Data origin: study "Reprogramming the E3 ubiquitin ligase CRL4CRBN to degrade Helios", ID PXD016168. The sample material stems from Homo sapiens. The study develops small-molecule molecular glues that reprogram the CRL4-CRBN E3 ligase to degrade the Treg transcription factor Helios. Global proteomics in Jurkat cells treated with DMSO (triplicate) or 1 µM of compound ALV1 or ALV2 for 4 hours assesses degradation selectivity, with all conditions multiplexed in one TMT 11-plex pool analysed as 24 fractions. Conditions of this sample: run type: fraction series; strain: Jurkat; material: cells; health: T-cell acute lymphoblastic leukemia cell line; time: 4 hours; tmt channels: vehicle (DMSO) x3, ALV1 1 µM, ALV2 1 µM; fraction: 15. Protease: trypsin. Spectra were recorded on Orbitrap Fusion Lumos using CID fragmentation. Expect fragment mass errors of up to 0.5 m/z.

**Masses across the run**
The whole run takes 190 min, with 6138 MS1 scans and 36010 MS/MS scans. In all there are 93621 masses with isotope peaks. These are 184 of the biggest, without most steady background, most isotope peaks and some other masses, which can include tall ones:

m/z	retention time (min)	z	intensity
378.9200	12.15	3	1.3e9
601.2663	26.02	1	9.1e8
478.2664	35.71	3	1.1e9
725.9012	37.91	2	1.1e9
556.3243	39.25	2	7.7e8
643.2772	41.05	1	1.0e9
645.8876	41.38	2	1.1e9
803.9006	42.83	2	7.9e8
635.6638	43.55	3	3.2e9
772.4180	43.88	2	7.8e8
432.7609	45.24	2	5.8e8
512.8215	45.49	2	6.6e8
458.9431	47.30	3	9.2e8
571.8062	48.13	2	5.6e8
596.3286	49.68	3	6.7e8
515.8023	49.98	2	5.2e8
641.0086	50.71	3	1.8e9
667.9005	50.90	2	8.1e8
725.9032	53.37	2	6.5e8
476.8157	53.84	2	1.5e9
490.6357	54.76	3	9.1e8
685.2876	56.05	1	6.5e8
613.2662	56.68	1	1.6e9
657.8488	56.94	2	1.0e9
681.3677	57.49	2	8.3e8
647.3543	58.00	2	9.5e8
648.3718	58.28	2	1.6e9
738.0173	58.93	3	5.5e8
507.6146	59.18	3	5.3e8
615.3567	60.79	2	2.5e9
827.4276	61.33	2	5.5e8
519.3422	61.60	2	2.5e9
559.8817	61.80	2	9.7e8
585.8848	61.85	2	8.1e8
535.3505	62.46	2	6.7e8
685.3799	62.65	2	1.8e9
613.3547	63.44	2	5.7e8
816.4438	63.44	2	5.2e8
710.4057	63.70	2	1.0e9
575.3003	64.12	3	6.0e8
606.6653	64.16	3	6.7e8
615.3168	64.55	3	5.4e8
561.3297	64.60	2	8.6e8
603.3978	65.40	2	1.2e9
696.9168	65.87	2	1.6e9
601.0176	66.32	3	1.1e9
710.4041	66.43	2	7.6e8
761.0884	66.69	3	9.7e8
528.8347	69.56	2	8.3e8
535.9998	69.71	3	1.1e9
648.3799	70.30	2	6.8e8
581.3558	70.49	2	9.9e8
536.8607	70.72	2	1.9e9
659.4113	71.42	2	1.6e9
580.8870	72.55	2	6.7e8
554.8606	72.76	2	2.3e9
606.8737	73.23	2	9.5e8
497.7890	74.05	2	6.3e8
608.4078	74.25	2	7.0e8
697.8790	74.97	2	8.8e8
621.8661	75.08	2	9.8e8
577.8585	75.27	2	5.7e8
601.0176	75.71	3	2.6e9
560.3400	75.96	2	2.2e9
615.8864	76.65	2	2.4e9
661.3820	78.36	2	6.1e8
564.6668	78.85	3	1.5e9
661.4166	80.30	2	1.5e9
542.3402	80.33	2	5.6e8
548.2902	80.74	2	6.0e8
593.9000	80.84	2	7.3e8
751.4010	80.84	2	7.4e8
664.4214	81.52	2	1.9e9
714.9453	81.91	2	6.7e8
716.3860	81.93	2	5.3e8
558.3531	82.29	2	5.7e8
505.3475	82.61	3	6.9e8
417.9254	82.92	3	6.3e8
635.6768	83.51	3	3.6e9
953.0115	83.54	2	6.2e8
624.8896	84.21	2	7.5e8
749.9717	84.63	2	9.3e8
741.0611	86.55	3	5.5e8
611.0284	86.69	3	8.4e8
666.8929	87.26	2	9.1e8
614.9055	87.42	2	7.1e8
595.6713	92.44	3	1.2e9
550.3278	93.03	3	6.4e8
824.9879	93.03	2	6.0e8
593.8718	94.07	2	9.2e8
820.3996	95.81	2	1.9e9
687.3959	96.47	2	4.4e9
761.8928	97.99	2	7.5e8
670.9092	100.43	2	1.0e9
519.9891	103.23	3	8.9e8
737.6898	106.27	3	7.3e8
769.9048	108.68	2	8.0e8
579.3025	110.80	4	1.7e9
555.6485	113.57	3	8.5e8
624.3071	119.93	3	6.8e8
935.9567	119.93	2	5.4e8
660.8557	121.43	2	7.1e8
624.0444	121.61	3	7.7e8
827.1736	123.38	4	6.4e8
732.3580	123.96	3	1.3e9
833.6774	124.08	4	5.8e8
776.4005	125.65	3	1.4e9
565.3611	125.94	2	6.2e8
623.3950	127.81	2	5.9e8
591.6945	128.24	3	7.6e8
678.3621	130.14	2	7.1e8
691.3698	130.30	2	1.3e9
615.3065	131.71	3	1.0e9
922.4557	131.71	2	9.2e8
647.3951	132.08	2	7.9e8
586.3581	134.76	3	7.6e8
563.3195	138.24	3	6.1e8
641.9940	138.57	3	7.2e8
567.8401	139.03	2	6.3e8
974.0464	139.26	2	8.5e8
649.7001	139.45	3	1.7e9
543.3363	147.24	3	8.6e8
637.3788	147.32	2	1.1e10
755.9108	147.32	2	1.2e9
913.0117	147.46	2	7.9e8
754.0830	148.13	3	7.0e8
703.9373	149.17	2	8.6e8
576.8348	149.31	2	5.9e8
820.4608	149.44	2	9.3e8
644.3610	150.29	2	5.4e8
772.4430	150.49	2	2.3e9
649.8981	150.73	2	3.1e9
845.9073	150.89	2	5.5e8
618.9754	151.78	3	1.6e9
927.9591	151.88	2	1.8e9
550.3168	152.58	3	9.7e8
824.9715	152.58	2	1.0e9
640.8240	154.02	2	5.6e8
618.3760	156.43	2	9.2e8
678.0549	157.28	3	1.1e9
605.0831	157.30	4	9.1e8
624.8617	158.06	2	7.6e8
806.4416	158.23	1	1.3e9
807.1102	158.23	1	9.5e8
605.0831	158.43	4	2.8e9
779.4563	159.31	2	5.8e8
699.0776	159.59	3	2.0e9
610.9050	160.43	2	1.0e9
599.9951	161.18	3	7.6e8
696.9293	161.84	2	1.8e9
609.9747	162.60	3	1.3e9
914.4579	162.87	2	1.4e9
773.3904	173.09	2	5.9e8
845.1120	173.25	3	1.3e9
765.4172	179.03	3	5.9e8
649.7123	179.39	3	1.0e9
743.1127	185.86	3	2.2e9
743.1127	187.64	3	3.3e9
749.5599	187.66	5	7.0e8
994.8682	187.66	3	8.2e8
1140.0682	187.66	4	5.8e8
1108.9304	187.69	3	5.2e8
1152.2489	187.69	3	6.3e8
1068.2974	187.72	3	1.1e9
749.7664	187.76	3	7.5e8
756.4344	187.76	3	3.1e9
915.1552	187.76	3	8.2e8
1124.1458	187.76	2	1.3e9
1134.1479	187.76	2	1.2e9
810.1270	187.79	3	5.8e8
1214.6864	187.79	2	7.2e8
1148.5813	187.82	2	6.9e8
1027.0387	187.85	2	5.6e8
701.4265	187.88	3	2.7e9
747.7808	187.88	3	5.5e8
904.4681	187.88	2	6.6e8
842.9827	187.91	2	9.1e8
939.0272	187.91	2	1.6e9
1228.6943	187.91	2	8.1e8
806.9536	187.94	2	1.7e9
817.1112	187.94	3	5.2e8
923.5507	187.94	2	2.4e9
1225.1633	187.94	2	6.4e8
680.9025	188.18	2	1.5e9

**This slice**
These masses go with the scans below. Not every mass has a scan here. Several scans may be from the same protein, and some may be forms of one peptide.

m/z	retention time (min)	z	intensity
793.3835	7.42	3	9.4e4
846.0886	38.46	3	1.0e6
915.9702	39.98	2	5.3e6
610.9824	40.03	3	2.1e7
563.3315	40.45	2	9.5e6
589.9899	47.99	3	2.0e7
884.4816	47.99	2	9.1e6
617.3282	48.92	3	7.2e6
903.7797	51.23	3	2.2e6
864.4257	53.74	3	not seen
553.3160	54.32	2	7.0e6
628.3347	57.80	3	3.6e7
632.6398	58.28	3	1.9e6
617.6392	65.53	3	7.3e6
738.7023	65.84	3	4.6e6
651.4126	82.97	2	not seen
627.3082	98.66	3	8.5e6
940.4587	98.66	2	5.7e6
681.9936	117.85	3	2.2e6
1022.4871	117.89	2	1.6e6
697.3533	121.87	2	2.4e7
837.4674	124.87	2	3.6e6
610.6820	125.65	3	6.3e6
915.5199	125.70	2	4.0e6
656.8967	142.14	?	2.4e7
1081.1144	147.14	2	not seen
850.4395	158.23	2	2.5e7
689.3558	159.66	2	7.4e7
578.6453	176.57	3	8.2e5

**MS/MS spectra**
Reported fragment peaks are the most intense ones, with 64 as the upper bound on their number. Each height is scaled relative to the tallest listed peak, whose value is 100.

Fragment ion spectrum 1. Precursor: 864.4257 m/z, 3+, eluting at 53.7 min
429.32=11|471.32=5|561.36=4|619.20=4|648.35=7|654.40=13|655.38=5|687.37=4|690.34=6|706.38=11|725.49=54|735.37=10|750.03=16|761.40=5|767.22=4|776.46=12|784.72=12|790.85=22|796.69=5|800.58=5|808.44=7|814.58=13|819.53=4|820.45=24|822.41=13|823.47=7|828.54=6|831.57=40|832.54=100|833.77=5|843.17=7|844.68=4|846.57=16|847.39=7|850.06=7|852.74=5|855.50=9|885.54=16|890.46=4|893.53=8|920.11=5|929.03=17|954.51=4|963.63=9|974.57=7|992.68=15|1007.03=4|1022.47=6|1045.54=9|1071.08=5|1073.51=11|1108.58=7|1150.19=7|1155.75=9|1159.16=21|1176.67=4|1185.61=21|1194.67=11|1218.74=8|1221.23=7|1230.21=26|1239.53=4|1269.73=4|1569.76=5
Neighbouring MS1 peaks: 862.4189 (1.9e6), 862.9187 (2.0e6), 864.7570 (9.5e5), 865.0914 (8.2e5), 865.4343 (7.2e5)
Candidate: (tmt)-AQPGAAPGIYQQSAEASSSQGTAAN (highly likely, 90%)
From: RNA-binding protein 10 (RBM10, P98175)
Peak identities: b(2) at 429.32 | y(6) at 561.36 | y(7) at 648.35 | b(5) at 654.40 | b(5) 13C at 655.38 | b(12)++ at 706.38 | b(6) at 725.49 | y(8) at 735.37 | b(13)++ at 750.03 | b(14)-H2O++ at 776.46 | y(9) at 822.41 | y(9) 13C at 823.47 | b(15)++ at 850.06 | b(16)++ at 885.54 | y(10) at 893.53 | b(17)-H2O++ at 920.11 | b(17)++ at 929.03 | b(18)-H2O++ at 963.63 | b(9)-H2O at 974.57 | b(9) at 992.68 | b(19)-H2O++ at 1007.03 | y(11) at 1022.47 | b(20)-H2O++ at 1071.08 | b(21)++ at 1108.58 | b(22)-H2O++ at 1150.19 | b(10) at 1155.75 | b(22)++ at 1159.16 | b(23)-H2O++ at 1185.61 | b(23)++ at 1194.67 | b(24)-H2O++ at 1221.23 | b(24)++ at 1230.21 | b(14) at 1569.76

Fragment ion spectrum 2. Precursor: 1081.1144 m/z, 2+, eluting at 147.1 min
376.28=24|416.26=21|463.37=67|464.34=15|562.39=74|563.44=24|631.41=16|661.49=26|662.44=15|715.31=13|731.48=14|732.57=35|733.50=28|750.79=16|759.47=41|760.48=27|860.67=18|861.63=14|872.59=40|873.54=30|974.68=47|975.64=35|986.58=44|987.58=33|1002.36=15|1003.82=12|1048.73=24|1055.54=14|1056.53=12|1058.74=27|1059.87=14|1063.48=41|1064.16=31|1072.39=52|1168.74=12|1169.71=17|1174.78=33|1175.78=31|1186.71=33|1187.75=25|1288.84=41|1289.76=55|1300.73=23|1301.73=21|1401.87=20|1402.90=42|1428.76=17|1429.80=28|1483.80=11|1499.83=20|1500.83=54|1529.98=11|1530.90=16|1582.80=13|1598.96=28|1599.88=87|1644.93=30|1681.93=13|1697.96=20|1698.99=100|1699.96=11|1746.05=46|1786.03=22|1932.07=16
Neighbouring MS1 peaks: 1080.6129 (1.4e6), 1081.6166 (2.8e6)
Candidate: (tmt)-WTNQLNSLNQAVVSK(tmt) picked at isotope +1 (highly likely, 90%)
From: COP9 signalosome complex subunit 2 (COPS2, P61201)
Peak identities: y(1) at 376.28 | b(1) at 416.26 | y(2) at 463.37 | y(2) 13C at 464.34 | y(3) at 562.39 | y(3) 13C at 563.44 | b(3) at 631.41 | y(4) at 661.49 | y(4) 13C at 662.44 | a(4) at 731.48 | y(5) at 732.57 | b(4) at 759.47 | y(6) at 860.67 | b(5) at 872.59 | y(7) at 974.68 | y(7) 13C at 975.64 | b(6) at 986.58 | b(6) 13C at 987.58 | b(7)-H2O at 1055.54 | b(7)-H2O 13C at 1056.53 | b(8)-H2O at 1168.74 | b(8)-NH3 at 1169.71 | y(9) at 1174.78 | b(8) at 1186.71 | b(8) 13C at 1187.75 | y(10) at 1288.84 | b(9) at 1300.73 | b(9) 13C at 1301.73 | y(11) at 1401.87 | b(10) at 1428.76 | b(11) at 1499.83 | y(12) at 1529.98 | b(12) at 1598.96 | b(13) at 1697.96

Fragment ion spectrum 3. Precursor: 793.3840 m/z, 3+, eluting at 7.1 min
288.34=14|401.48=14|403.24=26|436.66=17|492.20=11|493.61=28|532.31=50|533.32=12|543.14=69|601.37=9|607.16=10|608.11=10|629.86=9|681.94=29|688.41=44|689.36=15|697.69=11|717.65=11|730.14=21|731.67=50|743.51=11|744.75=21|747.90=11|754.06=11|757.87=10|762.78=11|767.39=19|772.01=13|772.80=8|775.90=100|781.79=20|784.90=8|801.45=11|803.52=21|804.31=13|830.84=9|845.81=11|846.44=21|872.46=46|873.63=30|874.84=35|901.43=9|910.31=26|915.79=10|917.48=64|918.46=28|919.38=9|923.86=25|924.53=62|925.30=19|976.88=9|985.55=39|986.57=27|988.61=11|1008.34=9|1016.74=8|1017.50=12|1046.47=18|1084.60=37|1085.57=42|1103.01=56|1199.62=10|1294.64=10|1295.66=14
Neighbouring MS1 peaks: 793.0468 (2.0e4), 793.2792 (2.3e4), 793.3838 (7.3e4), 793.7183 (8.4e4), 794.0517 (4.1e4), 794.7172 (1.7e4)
Candidate: (tmt)-DQQEAALVDM(diox)VNDGVEDLR (highly likely, 90%)
From: Glutathione S-transferase P (GSTP1, P09211)
Peak identities: y(2) at 288.34 | y(3) at 403.24 | y(4) at 532.31 | y(4) 13C at 533.32 | b(3) at 601.37 | b(10)++ at 681.94 | y(6) at 688.41 | y(6) 13C at 689.36 | y(12)++ at 697.69 | b(11)++ at 731.67 | y(13)++ at 754.06 | b(5) at 801.45 | y(7) at 803.52 | b(6) at 872.46 | b(6) 13C at 873.63 | b(14)++ at 874.84 | y(8) at 917.48 | y(8) 13C at 918.46 | b(7) at 985.55 | b(7) 13C at 986.57 | b(16)++ at 988.61 | y(9) at 1016.74 | y(18)++ at 1017.50 | b(17)++ at 1046.47 | b(8) at 1084.60 | b(18)++ at 1103.01 | b(9) at 1199.62 | y(11) at 1294.64

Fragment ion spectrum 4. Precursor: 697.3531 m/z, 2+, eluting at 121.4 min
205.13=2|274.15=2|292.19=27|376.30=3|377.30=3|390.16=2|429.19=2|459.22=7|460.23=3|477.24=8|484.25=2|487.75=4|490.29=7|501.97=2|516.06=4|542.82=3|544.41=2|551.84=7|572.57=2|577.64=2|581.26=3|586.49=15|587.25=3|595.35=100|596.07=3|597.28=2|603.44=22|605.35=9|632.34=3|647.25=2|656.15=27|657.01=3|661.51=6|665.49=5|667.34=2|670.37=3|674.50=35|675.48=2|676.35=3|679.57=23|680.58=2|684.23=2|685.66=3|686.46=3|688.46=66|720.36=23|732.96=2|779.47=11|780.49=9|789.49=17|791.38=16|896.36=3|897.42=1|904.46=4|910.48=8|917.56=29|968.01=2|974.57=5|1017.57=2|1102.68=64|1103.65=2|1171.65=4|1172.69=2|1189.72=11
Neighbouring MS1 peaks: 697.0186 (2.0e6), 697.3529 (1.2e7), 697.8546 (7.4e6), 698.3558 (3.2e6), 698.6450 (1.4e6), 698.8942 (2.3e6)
Candidate: (tmt)-M(ox)LLADQGQSW (almost certain, 99%)
From: Glutathione S-transferase P (GSTP1, P09211)
Peak identities: y(1) at 205.13 | y(2)-H2O at 274.15 | y(2) at 292.19 | b(1) at 377.30 | y(4)-H2O at 459.22 | y(4) at 477.24 | b(2) at 490.29 | b(3) at 603.44 | y(5) at 605.35 | b(4) at 674.50 | b(4) 13C at 675.48 | precursor-H2O++ at 688.46 | y(6) at 720.36 | b(5) at 789.49 | y(7) at 791.38 | y(8) at 904.46 | b(6) at 917.56 | b(7) at 974.57 | y(9) at 1017.57 | b(8) at 1102.68 | b(8) 13C at 1103.65 | b(9)-H2O at 1171.65 | b(9) at 1189.72

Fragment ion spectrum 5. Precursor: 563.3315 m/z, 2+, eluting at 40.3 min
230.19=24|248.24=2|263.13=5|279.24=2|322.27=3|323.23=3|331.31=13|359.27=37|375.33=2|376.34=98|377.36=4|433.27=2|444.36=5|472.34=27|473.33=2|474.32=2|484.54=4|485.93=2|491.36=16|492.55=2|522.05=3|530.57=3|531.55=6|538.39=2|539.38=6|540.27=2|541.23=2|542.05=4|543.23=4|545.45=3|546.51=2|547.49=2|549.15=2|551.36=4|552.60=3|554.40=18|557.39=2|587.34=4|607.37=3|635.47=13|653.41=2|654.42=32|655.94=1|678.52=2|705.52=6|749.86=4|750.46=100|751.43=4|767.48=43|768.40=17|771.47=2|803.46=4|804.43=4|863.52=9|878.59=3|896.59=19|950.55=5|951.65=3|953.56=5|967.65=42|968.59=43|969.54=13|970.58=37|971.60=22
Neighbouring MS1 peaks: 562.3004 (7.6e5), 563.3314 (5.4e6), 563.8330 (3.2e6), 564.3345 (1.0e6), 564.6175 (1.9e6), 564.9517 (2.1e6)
Candidate: unassigned

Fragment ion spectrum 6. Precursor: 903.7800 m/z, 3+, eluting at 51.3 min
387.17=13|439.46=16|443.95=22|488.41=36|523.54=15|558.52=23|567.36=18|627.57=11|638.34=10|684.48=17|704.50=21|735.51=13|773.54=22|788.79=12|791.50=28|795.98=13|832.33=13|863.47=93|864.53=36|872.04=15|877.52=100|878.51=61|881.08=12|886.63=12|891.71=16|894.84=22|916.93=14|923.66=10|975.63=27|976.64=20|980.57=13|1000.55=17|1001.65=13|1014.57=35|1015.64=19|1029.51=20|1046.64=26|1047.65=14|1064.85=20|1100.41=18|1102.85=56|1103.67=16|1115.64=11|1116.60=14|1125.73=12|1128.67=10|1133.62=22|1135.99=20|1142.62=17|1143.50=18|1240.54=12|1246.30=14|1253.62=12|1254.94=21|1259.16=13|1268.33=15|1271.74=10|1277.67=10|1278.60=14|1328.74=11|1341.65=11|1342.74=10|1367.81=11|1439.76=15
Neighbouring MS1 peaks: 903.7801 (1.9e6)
Candidate: no confident match

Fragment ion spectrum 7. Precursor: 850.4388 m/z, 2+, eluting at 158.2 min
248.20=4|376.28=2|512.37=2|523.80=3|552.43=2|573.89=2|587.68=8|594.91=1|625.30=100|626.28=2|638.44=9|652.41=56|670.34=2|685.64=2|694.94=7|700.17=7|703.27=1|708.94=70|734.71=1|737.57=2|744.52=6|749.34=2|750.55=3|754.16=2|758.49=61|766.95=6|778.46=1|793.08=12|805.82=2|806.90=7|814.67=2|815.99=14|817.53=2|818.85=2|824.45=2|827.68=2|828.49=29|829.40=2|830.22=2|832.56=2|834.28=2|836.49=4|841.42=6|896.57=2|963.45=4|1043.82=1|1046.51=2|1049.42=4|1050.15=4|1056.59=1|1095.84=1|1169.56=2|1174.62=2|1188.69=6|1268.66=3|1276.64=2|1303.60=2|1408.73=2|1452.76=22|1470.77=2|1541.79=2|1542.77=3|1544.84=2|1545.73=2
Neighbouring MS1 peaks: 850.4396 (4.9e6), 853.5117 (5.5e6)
Candidate: no reliable match

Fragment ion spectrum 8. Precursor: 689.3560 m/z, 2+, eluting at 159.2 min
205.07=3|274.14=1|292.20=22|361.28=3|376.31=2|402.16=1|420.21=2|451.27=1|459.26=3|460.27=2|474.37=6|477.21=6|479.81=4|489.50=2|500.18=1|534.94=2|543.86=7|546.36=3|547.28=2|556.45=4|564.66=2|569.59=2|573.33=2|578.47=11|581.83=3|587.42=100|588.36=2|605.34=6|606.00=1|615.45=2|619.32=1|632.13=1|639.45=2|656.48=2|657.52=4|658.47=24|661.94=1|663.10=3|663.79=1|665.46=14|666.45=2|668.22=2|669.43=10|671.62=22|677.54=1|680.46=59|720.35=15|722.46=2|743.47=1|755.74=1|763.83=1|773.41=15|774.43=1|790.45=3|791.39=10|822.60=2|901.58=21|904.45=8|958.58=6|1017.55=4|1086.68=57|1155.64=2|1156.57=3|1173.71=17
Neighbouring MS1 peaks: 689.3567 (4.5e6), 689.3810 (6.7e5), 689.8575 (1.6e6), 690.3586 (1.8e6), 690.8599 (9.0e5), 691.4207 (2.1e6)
Relative to scan 4, this peptide measures about 15.99 Da lighter. Recurring here: scan 4's y(1), y(2), y(4), y(5), y(6), y(7), y(8) and y(9). Shifted by that mass: that scan's b(1) to 361.28, b(2) to 474.37, b(3) to 587.42, b(4) to 658.47, b(6) to 901.58.
Candidate: (tmt)-MLLADQGQSW (almost certain, 99%)
From: Glutathione S-transferase P (GSTP1, P09211)
Peak identities: y(1) at 205.07 | y(2) at 292.20 | b(1) at 361.28 | y(3) at 420.21 | y(4)-H2O at 459.26 | b(2) at 474.37 | y(4) at 477.21 | b(3) at 587.42 | y(5) at 605.34 | b(4) at 658.47 | precursor-H2O++ at 680.46 | y(6) at 720.35 | b(5) or y(7)-H2O at 773.41 | y(7) at 791.39 | b(6) at 901.58 | y(8) at 904.45 | b(7) at 958.58 | y(9) at 1017.55 | b(8) at 1086.68 | b(9)-H2O at 1155.64 | b(9)-NH3 at 1156.57 | b(9) at 1173.71

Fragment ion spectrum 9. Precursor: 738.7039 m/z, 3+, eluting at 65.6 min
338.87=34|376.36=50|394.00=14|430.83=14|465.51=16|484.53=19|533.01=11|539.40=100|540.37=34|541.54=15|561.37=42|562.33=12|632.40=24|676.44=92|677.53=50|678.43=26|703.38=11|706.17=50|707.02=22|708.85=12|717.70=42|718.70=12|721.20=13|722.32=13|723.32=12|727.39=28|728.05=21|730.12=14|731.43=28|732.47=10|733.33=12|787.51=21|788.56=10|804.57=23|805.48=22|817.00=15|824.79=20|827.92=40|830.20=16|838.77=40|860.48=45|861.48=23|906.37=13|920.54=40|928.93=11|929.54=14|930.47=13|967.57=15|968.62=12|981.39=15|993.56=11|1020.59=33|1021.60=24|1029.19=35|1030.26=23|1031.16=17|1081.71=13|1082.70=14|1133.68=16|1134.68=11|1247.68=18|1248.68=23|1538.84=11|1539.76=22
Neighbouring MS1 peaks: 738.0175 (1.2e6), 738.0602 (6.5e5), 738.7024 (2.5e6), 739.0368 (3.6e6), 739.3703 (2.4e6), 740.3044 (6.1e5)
Candidate: (tmt)-ESDAVEC(cam)LNYQHYK(tmt) (almost certain, 99%)
From: Heterogeneous nuclear ribonucleoprotein K (HNRNPK, P61978)
Peak identities: y(3)++ at 338.87 | y(1) at 376.36 | y(5)++ at 484.53 | y(2) at 539.40 | y(2) 13C at 540.37 | b(3) at 561.37 | b(3) 13C at 562.33 | b(4) at 632.40 | y(3) at 676.44 | y(3) 13C at 677.53 | b(10)++ at 706.17 | b(5) at 731.43 | b(5) 13C at 732.47 | y(4)-NH3 at 787.51 | y(4)-NH3 13C at 788.56 | y(4) at 804.57 | b(12)++ at 838.77 | b(6) at 860.48 | b(6) 13C at 861.48 | y(13)++ at 928.93 | y(5) at 967.57 | b(7) at 1020.59 | b(7) 13C at 1021.60 | y(6) at 1081.71 | b(8) at 1133.68 | b(8) 13C at 1134.68 | b(9) at 1247.68 | b(11) at 1538.84

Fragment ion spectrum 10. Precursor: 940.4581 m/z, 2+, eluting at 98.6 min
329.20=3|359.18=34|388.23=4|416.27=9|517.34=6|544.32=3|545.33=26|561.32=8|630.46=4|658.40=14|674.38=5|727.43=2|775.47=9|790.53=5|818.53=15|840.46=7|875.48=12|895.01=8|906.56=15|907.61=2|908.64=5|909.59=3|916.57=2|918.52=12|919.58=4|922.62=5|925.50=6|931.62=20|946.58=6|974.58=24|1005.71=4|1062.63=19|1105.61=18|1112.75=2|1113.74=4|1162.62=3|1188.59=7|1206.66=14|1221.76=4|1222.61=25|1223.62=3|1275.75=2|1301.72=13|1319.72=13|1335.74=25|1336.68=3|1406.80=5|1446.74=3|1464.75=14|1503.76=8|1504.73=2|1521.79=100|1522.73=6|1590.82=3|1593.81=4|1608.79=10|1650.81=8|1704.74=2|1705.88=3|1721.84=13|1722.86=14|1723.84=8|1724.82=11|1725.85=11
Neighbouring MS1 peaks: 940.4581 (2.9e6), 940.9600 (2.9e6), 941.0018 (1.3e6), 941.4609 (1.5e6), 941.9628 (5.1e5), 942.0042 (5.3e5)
Candidate: (tmt)-GEELC(cam)GVMTISDSPR (almost certain, 99%)
From: Caspase-8 (CASP8, Q14790)
Peak identities: y(3) at 359.18 | b(2) at 416.27 | a(3) at 517.34 | y(5)-NH3 at 544.32 | b(3) at 545.33 | y(5) at 561.32 | a(4) at 630.46 | b(4) at 658.40 | y(6) at 674.38 | y(7) at 775.47 | a(5) at 790.53 | b(5) at 818.53 | b(6) at 875.48 | y(8) at 906.56 | y(8) 13C at 907.61 | precursor-H2O++ at 931.62 | a(7) at 946.58 | b(7) at 974.58 | y(9) at 1005.71 | y(10) at 1062.63 | b(8) at 1105.61 | b(9)-H2O at 1188.59 | b(9) at 1206.66 | y(11) at 1222.61 | y(11) 13C at 1223.62 | b(10)-H2O at 1301.72 | b(10) at 1319.72 | y(12) at 1335.74 | y(12) 13C at 1336.68 | b(11) at 1406.80 | y(13)-H2O at 1446.74 | y(13) at 1464.75 | b(12)-H2O at 1503.76 | b(12)-H2O 13C at 1504.73 | b(12) at 1521.79 | b(12) 13C at 1522.73 | b(13)-H2O at 1590.82 | y(14) at 1593.81 | b(13) at 1608.79 | b(14) at 1705.88

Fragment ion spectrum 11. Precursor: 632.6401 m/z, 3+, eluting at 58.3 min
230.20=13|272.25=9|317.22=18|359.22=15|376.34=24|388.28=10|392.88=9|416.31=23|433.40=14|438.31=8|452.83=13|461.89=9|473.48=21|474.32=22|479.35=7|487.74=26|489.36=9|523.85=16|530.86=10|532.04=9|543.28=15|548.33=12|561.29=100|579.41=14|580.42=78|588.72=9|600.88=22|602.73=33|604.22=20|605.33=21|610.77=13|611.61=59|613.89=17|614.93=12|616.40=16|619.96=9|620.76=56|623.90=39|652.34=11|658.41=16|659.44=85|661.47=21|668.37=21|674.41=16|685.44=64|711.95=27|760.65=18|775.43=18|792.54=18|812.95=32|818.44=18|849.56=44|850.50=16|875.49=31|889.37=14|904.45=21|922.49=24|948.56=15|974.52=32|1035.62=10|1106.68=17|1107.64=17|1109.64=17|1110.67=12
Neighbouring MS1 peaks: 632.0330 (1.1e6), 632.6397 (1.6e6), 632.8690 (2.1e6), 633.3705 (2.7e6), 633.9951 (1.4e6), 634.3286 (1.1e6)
Relative to scan 10, this peptide measures about 16.00 Da heavier. Recurring here: scan 10's b(4), b(5), b(6), b(7), y(3), y(5), y(6) and y(7). Shifted by that mass: that scan's y(8) to 922.49.
Candidate: (tmt)-GEELC(cam)GVM(ox)TISDSPR (almost certain, 99%)
From: Caspase-8 (CASP8, Q14790)
Peak identities: y(2) at 272.25 | y(3) at 359.22 | a(2) or y(7)++ at 388.28 | b(2) at 416.31 | y(8)++ at 461.89 | y(4) at 474.32 | b(7)++ at 487.74 | y(5)-H2O at 543.28 | y(5) at 561.29 | y(11)++ at 619.96 | b(4) at 658.41 | b(10)-H2O++ at 659.44 | b(10)++ at 668.37 | y(6) at 674.41 | b(11)++ at 711.95 | y(7) at 775.43 | b(13)++ at 812.95 | b(5) at 818.44 | b(6) at 875.49 | y(8) at 922.49 | b(7) at 974.52

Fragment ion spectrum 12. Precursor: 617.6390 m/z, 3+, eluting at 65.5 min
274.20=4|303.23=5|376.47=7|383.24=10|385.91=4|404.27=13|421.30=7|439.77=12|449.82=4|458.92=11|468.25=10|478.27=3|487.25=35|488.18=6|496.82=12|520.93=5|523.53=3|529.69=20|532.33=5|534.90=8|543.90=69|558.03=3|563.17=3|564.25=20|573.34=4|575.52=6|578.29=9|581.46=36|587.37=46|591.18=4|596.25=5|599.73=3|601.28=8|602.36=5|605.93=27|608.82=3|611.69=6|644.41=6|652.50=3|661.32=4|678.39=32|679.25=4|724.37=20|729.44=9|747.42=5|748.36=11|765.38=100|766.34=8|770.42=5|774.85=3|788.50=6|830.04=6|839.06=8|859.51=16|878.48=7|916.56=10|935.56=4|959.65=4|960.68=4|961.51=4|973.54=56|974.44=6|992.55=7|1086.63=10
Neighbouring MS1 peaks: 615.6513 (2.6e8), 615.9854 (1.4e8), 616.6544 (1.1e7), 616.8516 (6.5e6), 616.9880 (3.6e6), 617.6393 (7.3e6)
Candidate: (tmt)-WIDGSAGGISNC(cam)TQR (almost certain, 99%)
From: Protein EURL homolog (EURL, Q9NYK6)
Peak identities: y(2) at 303.23 | y(6)++ at 383.24 | y(3) at 404.27 | y(7)++ at 439.77 | b(7)-H2O++ at 449.82 | b(7)++ at 458.92 | y(8)++ at 468.25 | b(8)++ at 487.25 | y(9)++ at 496.82 | y(10)++ at 532.33 | b(9)-H2O++ at 534.90 | b(9)++ at 543.90 | y(4) at 564.25 | b(10)-H2O++ at 578.29 | b(10)++ at 587.37 | b(3) at 644.41 | y(5)-NH3 at 661.32 | y(5) at 678.39 | y(5) 13C at 679.25 | b(12)++ at 724.37 | y(6)-H2O at 747.42 | y(6)-NH3 at 748.36 | y(6) at 765.38 | y(6) 13C at 766.34 | b(5)-H2O at 770.42 | b(5) at 788.50 | b(14)++ at 839.06 | b(6) at 859.51 | y(7) at 878.48 | b(7) at 916.56 | y(8) at 935.56 | b(8) at 973.54 | y(9) at 992.55 | b(9) at 1086.63

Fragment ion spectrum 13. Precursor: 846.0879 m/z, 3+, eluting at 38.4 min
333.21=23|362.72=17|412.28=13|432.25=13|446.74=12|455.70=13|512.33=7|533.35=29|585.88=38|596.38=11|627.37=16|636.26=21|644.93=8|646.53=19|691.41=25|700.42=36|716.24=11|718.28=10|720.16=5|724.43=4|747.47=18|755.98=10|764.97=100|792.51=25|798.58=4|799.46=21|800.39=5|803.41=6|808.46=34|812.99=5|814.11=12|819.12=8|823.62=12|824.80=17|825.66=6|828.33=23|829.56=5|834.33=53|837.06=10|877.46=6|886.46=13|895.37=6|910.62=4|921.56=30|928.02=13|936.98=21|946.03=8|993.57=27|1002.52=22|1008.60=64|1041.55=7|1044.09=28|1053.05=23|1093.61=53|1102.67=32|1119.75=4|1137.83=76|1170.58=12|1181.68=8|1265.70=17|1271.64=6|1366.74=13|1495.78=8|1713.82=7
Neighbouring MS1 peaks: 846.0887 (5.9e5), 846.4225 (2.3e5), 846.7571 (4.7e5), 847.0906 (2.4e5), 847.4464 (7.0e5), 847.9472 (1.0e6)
Candidate: (tmt)-AGTHQVSMETQESSSTLTVASR (almost certain, 99%)
From: A-kinase anchor protein 10, mitochondrial (AKAP10, O43572)
Peak identities: y(3) at 333.21 | b(5)++ at 362.72 | b(6)++ at 412.28 | y(4) at 432.25 | b(7)++ at 455.70 | y(5) at 533.35 | b(9)++ at 585.88 | b(4) at 596.38 | b(10)++ at 636.26 | y(6) at 646.53 | b(11)-H2O++ at 691.41 | b(11)++ at 700.42 | b(5) at 724.43 | y(7) at 747.47 | b(12)-H2O++ at 755.98 | b(12)++ at 764.97 | b(13)-H2O++ at 799.46 | b(13)++ at 808.46 | y(15)++ at 814.11 | b(6) at 823.62 | y(8) at 834.33 | b(15)-H2O++ at 886.46 | b(15)++ at 895.37 | b(7) at 910.62 | y(9) at 921.56 | b(16)-H2O++ at 936.98 | b(16)++ at 946.03 | b(17)-H2O++ at 993.57 | b(17)++ at 1002.52 | y(10) at 1008.60 | b(8) at 1041.55 | b(18)-H2O++ at 1044.09 | b(18)++ at 1053.05 | b(19)-H2O++ at 1093.61 | b(19)++ at 1102.67 | b(20)++ or y(11) at 1137.83 | b(9) at 1170.58 | b(21)++ at 1181.68 | y(12) at 1265.70 | b(10) at 1271.64 | y(13) at 1366.74 | y(14) at 1495.78 | y(16) at 1713.82

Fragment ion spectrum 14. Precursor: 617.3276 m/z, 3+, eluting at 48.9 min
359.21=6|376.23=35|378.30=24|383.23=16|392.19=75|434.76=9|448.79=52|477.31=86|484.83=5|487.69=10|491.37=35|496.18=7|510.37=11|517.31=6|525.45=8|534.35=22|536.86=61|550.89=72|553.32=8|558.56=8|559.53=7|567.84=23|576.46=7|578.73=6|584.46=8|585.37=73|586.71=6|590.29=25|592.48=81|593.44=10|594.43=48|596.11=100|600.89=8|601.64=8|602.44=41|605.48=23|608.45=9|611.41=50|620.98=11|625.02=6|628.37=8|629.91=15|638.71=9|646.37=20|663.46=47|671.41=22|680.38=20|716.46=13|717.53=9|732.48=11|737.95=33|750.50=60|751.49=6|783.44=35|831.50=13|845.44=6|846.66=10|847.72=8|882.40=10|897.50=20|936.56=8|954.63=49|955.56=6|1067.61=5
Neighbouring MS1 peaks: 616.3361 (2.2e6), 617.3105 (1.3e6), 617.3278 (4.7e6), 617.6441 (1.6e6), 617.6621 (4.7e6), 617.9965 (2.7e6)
Candidate: (tmt)-EEASHLGFSATDK(tmt) (almost certain, 99%)
From: Zinc finger and BTB domain-containing protein 43 (ZBTB43, O43298)
Peak identities: b(1) at 359.21 | y(1) at 376.23 | b(5)++ at 392.19 | b(6)++ at 448.79 | b(7)++ at 477.31 | y(2) at 491.37 | y(8)-H2O++ at 525.45 | y(8)++ at 534.35 | b(8)++ at 550.89 | b(9)-H2O++ at 585.37 | y(3) at 592.48 | y(3) 13C at 593.44 | b(9)++ at 594.43 | precursor-H2O+++ at 611.41 | b(10)-H2O++ at 620.98 | b(4)-H2O at 628.37 | b(10)++ at 629.91 | b(4) or y(10)++ at 646.37 | y(4) at 663.46 | b(11)-H2O++ at 671.41 | b(11)++ at 680.38 | y(5)-H2O at 732.48 | b(12)++ at 737.95 | y(5) at 750.50 | y(5) 13C at 751.49 | b(5) at 783.44 | y(6) at 897.50 | y(7)-H2O at 936.56 | y(7) at 954.63 | y(7) 13C at 955.56 | y(8) at 1067.61

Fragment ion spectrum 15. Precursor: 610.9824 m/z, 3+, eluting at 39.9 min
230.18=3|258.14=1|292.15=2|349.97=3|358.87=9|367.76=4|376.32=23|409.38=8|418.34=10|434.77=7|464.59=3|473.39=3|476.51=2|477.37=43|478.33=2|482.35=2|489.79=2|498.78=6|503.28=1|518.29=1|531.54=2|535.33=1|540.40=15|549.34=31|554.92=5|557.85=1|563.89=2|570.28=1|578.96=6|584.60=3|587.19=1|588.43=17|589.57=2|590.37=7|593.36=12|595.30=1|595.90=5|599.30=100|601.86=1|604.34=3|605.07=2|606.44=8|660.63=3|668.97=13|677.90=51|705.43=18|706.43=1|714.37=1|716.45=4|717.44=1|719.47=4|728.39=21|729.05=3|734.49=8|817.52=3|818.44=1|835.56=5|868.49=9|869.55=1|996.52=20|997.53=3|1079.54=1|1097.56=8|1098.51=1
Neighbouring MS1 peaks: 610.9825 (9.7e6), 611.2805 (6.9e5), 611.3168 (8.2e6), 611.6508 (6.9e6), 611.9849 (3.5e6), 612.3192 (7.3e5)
Candidate: (tmt)-SC(cam)LDYQTQETK(tmt) (almost certain, 99%)
From: A-kinase anchor protein 10, mitochondrial (AKAP10, O43572)
Peak identities: y(4)++ at 367.76 | y(1) at 376.32 | y(5)-H2O++ at 409.38 | y(5)++ at 418.34 | b(5)++ at 434.77 | y(6)-H2O++ at 473.39 | y(2) at 477.37 | y(2) 13C at 478.33 | b(6)++ at 498.78 | b(7)-H2O++ at 540.40 | b(7)++ at 549.34 | y(7)-H2O++ at 554.92 | y(3)-H2O at 588.43 | y(3)-H2O 13C at 589.57 | b(3) at 590.37 | y(3) at 606.44 | b(9)-H2O++ or y(9)-H2O++ at 668.97 | y(9)++ or b(9)++ at 677.90 | b(4) at 705.43 | b(4) 13C at 706.43 | y(4)-H2O at 716.45 | y(4)-H2O 13C at 717.44 | b(10)-H2O++ at 719.47 | b(10)++ at 728.39 | y(4) at 734.49 | y(5)-H2O at 817.52 | y(5)-H2O 13C at 818.44 | y(5) at 835.56 | b(5) at 868.49 | b(5) 13C at 869.55 | b(6) at 996.52 | b(6) 13C at 997.53 | b(7) at 1097.56 | b(7) 13C at 1098.51

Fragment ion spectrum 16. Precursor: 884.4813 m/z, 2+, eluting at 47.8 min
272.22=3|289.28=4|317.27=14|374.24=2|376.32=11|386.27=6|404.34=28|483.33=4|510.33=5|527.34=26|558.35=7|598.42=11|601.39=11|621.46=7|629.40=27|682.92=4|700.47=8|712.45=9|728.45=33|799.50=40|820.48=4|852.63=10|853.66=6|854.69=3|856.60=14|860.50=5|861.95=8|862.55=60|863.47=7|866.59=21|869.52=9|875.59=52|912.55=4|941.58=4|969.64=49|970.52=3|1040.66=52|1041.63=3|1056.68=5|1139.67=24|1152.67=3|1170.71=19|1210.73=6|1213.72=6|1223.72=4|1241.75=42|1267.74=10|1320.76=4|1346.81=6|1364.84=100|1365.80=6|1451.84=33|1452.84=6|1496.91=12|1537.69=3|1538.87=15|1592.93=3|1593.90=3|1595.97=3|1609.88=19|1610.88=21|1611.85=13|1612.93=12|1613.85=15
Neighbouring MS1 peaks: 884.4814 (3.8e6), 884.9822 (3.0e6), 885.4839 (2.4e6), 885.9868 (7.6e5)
Candidate: (tmt)-SSPGAVAGLSNAPGTPR (almost certain, 99%)
From: Single-stranded DNA-binding protein 4 (SSBP4, Q9BWG4)
Peak identities: y(2) at 272.22 | a(1) at 289.28 | b(1) at 317.27 | a(2) at 376.32 | b(2)-H2O at 386.27 | b(2) at 404.34 | b(3)-H2O at 483.33 | y(5)-NH3 at 510.33 | y(5) at 527.34 | b(4) at 558.35 | y(6) at 598.42 | a(5) at 601.39 | b(5) at 629.40 | y(15)++ at 682.92 | a(6) at 700.47 | y(7) at 712.45 | b(6) at 728.45 | y(8) or b(7) at 799.50 | b(8) at 856.60 | precursor-H2O++ at 875.59 | y(9) at 912.55 | a(9) at 941.58 | y(10) or b(9) at 969.64 | y(11) at 1040.66 | y(11) 13C at 1041.63 | b(10) at 1056.68 | y(12) at 1139.67 | b(11)-H2O at 1152.67 | b(11) at 1170.71 | y(13) at 1210.73 | a(12) at 1213.72 | b(12)-H2O at 1223.72 | b(12) at 1241.75 | y(14) at 1267.74 | b(13)-H2O at 1320.76 | y(15)-H2O at 1346.81 | y(15) at 1364.84 | y(15) 13C at 1365.80 | y(16) at 1451.84 | y(16) 13C at 1452.84 | b(15) at 1496.91 | b(16) at 1593.90

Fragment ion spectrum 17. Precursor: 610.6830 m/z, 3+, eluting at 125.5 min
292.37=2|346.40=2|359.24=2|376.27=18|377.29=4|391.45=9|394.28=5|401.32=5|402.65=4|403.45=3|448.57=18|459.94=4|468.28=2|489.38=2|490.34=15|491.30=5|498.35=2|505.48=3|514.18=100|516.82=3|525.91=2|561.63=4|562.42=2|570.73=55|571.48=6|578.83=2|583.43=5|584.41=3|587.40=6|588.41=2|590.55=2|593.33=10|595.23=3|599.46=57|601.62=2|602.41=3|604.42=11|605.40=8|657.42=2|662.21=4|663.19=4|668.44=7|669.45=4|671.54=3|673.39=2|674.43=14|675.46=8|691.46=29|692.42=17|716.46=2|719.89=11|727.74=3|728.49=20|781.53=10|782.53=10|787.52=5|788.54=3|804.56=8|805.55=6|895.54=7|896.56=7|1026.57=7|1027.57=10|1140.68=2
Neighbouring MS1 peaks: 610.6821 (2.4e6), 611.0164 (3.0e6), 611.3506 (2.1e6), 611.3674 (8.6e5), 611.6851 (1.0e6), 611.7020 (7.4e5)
Candidate: (tmt)-GNPIGLNMLSNNK(tmt) (almost certain, 99%)
From: Sentrin-specific protease 6 (SENP6, Q9GZR1)
Peak identities: y(1) at 376.27 | y(1) 13C at 377.29 | b(6)++ at 391.45 | b(2) at 401.32 | b(7)++ at 448.57 | y(6)++ at 468.28 | y(2) at 490.34 | y(2) 13C at 491.30 | b(3) at 498.35 | b(8)++ at 514.18 | b(9)++ at 570.73 | y(3)-NH3 at 587.40 | y(3)-NH3 13C at 588.41 | b(4)-H2O at 593.33 | y(3) at 604.42 | b(5) at 668.44 | y(4)-H2O at 673.39 | y(4)-NH3 at 674.43 | y(4)-NH3 13C at 675.46 | y(4) at 691.46 | y(4) 13C at 692.42 | b(6) at 781.53 | y(5)-NH3 at 787.52 | y(5)-NH3 13C at 788.54 | y(5) at 804.56 | b(7) at 895.54 | b(8) at 1026.57

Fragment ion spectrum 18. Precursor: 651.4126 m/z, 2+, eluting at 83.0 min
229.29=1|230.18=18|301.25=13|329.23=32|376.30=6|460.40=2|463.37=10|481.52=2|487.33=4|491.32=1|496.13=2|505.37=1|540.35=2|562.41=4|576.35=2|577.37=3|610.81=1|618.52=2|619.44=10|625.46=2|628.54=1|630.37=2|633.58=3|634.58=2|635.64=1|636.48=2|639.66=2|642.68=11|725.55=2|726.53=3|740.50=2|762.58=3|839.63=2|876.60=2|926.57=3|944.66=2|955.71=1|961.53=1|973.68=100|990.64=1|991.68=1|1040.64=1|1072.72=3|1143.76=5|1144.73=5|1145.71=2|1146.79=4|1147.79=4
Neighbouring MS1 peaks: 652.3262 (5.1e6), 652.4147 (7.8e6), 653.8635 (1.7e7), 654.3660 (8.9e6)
Candidate: (tmt)-VPNLSVSK(tmt) (almost certain, 98%)
From: Histone H1t (H1-6, P22492)
Peak identities: a(1) at 301.25 | b(1) at 329.23 | y(1) at 376.30 | y(2) at 463.37 | y(7)++ at 487.33 | b(3) at 540.35 | y(3) at 562.41 | a(4) at 625.46 | b(4)-NH3 at 636.48 | precursor-H2O++ at 642.68 | b(5) at 740.50 | y(5) at 762.58 | b(6) at 839.63 | b(7) at 926.57 | y(7) at 973.68

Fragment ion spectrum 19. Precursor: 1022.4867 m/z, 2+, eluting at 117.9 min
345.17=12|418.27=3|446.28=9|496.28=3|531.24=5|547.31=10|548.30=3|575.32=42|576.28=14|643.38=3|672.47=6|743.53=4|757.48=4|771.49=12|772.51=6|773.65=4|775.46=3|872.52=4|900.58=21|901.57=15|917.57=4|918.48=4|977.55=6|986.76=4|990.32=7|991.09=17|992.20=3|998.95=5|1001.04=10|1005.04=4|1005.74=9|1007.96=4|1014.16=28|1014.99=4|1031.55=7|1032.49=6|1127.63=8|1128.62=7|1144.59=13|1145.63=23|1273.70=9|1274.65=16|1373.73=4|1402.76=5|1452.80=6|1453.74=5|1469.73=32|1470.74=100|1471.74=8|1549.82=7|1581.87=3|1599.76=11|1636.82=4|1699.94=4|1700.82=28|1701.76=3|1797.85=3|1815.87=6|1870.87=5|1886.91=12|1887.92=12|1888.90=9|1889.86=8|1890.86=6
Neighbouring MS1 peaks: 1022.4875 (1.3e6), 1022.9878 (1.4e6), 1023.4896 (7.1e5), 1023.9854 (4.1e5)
Candidate: (tmt)-DTEPVELNC(cam)NFSFSR (almost certain, 99%)
From: Zinc finger and BTB domain-containing protein 25 (ZBTB25, P24278)
Peak identities: b(1) at 345.17 | a(2) at 418.27 | b(2) at 446.28 | y(4) at 496.28 | a(3) at 547.31 | b(3) at 575.32 | b(3) 13C at 576.28 | y(5) at 643.38 | b(4) at 672.47 | a(5) at 743.53 | y(6) at 757.48 | b(5) at 771.49 | b(5) 13C at 772.51 | a(6) at 872.52 | b(6) at 900.58 | b(6) 13C at 901.57 | y(7) at 917.57 | y(8) at 1031.55 | b(8) at 1127.63 | y(9) at 1144.59 | y(10) at 1273.70 | a(10) at 1373.73 | y(12)-NH3 at 1452.80 | y(12)-NH3 13C at 1453.74 | y(12) at 1469.73 | y(13)-NH3 at 1581.87 | y(14) at 1699.94

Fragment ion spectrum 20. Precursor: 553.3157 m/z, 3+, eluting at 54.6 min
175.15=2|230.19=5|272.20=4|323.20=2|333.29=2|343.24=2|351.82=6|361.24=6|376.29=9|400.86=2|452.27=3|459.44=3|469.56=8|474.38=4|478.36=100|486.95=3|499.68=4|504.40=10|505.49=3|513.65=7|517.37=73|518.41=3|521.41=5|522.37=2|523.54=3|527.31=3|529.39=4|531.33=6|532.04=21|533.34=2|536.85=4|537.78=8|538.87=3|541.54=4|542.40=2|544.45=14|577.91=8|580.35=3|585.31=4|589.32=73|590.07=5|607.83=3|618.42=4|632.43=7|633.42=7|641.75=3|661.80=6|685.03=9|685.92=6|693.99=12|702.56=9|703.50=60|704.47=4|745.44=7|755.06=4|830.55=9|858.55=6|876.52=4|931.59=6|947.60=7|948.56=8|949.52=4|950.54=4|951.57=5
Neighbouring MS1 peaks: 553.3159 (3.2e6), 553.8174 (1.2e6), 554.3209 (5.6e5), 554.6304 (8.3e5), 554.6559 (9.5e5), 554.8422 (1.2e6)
Candidate: (tmt)-M(ox)LAAAPPQEQK(tmt) (almost certain, 99%)
From: Polyadenylate-binding protein 4 (PABPC4, Q13310)
Peak identities: y(1) at 376.29 | y(6)-H2O++ at 469.56 | y(6)++ at 478.36 | y(2) at 504.40 | y(2) 13C at 505.49 | a(3) at 533.34 | b(9)++ at 577.91 | b(4) at 632.43 | b(5) at 703.50 | b(5) 13C at 704.47 | y(5) at 858.55

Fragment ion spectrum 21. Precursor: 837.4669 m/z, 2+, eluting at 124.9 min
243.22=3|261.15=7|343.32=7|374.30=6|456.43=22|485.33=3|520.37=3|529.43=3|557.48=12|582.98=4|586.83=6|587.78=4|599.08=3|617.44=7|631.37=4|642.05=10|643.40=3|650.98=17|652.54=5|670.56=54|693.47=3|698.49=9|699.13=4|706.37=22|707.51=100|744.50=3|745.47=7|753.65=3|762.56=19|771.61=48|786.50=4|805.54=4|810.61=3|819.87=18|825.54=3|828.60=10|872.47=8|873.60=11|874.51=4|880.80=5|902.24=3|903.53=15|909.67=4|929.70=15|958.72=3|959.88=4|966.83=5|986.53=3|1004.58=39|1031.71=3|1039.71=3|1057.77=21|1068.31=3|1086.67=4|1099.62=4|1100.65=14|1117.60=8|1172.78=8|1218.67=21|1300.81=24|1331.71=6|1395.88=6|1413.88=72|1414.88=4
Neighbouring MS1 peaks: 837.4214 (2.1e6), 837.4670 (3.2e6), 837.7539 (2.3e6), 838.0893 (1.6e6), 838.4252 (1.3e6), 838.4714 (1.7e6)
Candidate: (tmt)-IITITGTQDQIQN (almost certain, 99%)
From: Heterogeneous nuclear ribonucleoprotein K (HNRNPK, P61978)
Peak identities: y(2)-H2O at 243.22 | y(2) at 261.15 | b(1) at 343.32 | y(3) at 374.30 | b(2) at 456.43 | y(4)-NH3 at 485.33 | a(3) at 529.43 | b(3) at 557.48 | y(5) at 617.44 | b(4)-H2O at 652.54 | b(4) at 670.56 | y(6) at 745.47 | b(5)-H2O at 753.65 | b(5) at 771.61 | b(6)-H2O at 810.61 | y(8) at 903.53 | b(7) at 929.70 | y(9)-H2O at 986.53 | y(9) at 1004.58 | b(8)-H2O at 1039.71 | b(8) at 1057.77 | y(10)-H2O at 1099.62 | y(10)-NH3 at 1100.65 | y(10) at 1117.60 | b(9) at 1172.78 | y(11) at 1218.67 | b(10) at 1300.81 | y(12) at 1331.71 | b(11)-H2O at 1395.88 | b(11) at 1413.88 | b(11) 13C at 1414.88

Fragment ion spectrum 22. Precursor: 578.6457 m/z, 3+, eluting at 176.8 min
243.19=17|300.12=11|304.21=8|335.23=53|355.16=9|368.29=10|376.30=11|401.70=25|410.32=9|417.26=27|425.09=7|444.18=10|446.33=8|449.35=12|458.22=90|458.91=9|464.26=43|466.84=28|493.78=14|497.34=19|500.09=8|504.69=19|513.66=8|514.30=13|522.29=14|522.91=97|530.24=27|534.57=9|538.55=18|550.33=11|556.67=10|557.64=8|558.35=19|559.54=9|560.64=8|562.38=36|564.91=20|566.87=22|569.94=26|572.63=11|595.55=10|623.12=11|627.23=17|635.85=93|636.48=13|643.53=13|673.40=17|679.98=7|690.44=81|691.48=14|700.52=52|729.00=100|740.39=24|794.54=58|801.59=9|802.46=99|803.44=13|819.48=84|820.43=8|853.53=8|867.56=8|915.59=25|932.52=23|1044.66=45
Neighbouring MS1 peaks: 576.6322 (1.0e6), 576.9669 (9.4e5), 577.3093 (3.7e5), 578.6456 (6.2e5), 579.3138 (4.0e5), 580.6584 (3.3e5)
Candidate: unidentified

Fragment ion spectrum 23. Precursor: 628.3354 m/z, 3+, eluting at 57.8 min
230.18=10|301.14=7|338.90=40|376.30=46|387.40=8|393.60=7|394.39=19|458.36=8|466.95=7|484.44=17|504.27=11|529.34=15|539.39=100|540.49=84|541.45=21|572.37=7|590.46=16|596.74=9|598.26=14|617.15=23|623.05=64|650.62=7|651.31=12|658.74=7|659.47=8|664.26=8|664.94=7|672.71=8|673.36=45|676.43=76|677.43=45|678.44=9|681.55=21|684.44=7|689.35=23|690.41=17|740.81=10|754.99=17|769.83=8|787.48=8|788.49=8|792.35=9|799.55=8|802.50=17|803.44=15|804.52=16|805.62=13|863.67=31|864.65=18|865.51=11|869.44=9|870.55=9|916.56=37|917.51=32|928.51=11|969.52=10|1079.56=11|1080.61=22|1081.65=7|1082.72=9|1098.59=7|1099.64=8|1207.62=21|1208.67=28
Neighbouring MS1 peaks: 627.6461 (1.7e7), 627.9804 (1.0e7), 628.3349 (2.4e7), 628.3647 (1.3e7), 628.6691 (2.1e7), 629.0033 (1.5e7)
Compared with scan 9, the neutral mass is about 331.11 Da lighter. The peaks in common include scan 9's y(1), y(2), y(3), y(3)++, y(4) and y(5)++. Shifted by that mass: scan 9's b(4) to 301.14 (b(1) here), b(6) to 529.34 (b(3) here), b(7) to 689.35 (b(4) here), b(8) to 802.50 (b(5) here), b(9) to 916.56 (b(6) here).
Candidate: (tmt)-AVEC(cam)LNYQHYK(tmt) (almost certain, 99%)
From: Heterogeneous nuclear ribonucleoprotein K (HNRNPK, P61978)
Peak identities: b(1) at 301.14 | y(3)++ at 338.90 | y(1) at 376.30 | y(5)++ at 484.44 | b(3) at 529.34 | y(2) at 539.39 | y(7)++ at 598.26 | b(9)++ at 672.71 | y(3) at 676.43 | b(4) at 689.35 | y(4)-NH3 at 787.48 | y(10)++ at 792.35 | b(5) at 802.50 | y(4) at 804.52 | b(6) at 916.56 | b(7) at 1079.56 | b(8) at 1207.62

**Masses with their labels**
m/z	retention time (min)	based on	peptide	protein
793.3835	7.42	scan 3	(tmt)-DQQEAALVDM(diox)VNDGVEDLR	GSTP1
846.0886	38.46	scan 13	(tmt)-AGTHQVSMETQESSSTLTVASR	AKAP10
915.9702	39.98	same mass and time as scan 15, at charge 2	(tmt)-SC(cam)LDYQTQETK(tmt)	AKAP10
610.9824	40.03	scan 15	(tmt)-SC(cam)LDYQTQETK(tmt)	AKAP10
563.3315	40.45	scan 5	no label	-
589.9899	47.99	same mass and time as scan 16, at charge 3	(tmt)-SSPGAVAGLSNAPGTPR	SSBP4
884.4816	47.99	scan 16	(tmt)-SSPGAVAGLSNAPGTPR	SSBP4
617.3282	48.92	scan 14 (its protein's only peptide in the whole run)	(tmt)-EEASHLGFSATDK(tmt)	ZBTB43 (rests on one peptide)
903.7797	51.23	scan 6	no label	-
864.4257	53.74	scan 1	(tmt)-AQPGAAPGIYQQSAEASSSQGTAAN	RBM10
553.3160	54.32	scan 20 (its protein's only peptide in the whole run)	(tmt)-M(ox)LAAAPPQEQK(tmt)	PABPC4 (rests on one peptide)
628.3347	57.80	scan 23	(tmt)-AVEC(cam)LNYQHYK(tmt)	HNRNPK
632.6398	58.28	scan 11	(tmt)-GEELC(cam)GVM(ox)TISDSPR	CASP8
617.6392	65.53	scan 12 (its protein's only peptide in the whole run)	(tmt)-WIDGSAGGISNC(cam)TQR	EURL (rests on one peptide)
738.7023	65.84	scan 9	(tmt)-ESDAVEC(cam)LNYQHYK(tmt)	HNRNPK
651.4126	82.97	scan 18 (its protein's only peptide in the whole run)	(tmt)-VPNLSVSK(tmt)	H1-6 (rests on one peptide)
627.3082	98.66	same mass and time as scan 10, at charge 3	(tmt)-GEELC(cam)GVMTISDSPR	CASP8
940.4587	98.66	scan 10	(tmt)-GEELC(cam)GVMTISDSPR	CASP8
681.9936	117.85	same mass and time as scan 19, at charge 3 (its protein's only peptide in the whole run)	(tmt)-DTEPVELNC(cam)NFSFSR	ZBTB25 (rests on one peptide)
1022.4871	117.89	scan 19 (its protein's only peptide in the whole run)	(tmt)-DTEPVELNC(cam)NFSFSR	ZBTB25 (rests on one peptide)
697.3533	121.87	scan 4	(tmt)-M(ox)LLADQGQSW	GSTP1
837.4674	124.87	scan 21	(tmt)-IITITGTQDQIQN	HNRNPK
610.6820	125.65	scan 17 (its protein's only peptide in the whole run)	(tmt)-GNPIGLNMLSNNK(tmt)	SENP6 (rests on one peptide)
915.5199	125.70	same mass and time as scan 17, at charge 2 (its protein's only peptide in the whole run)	(tmt)-GNPIGLNMLSNNK(tmt)	SENP6 (rests on one peptide)
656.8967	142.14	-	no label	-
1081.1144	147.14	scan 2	(tmt)-WTNQLNSLNQAVVSK(tmt) picked at isotope +1	COPS2
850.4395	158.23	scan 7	no label	-
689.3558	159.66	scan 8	(tmt)-MLLADQGQSW	GSTP1
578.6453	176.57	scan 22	no label	-

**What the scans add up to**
- Scans 3, 4 and 8: 2 peptides of Glutathione S-transferase P (GSTP1, P09211). These scans cover residues 20-29 and 83-101 of its 210 residues.
- Scans 9, 21 and 23: 3 peptides of Heterogeneous nuclear ribonucleoprotein K (HNRNPK, P61978). These scans cover residues 126-139 and 434-446 of its 463 residues.
- Scans 13 and 15: 2 peptides of A-kinase anchor protein 10, mitochondrial (AKAP10, O43572). These scans cover residues 109-119 and 255-276 of its 662 residues.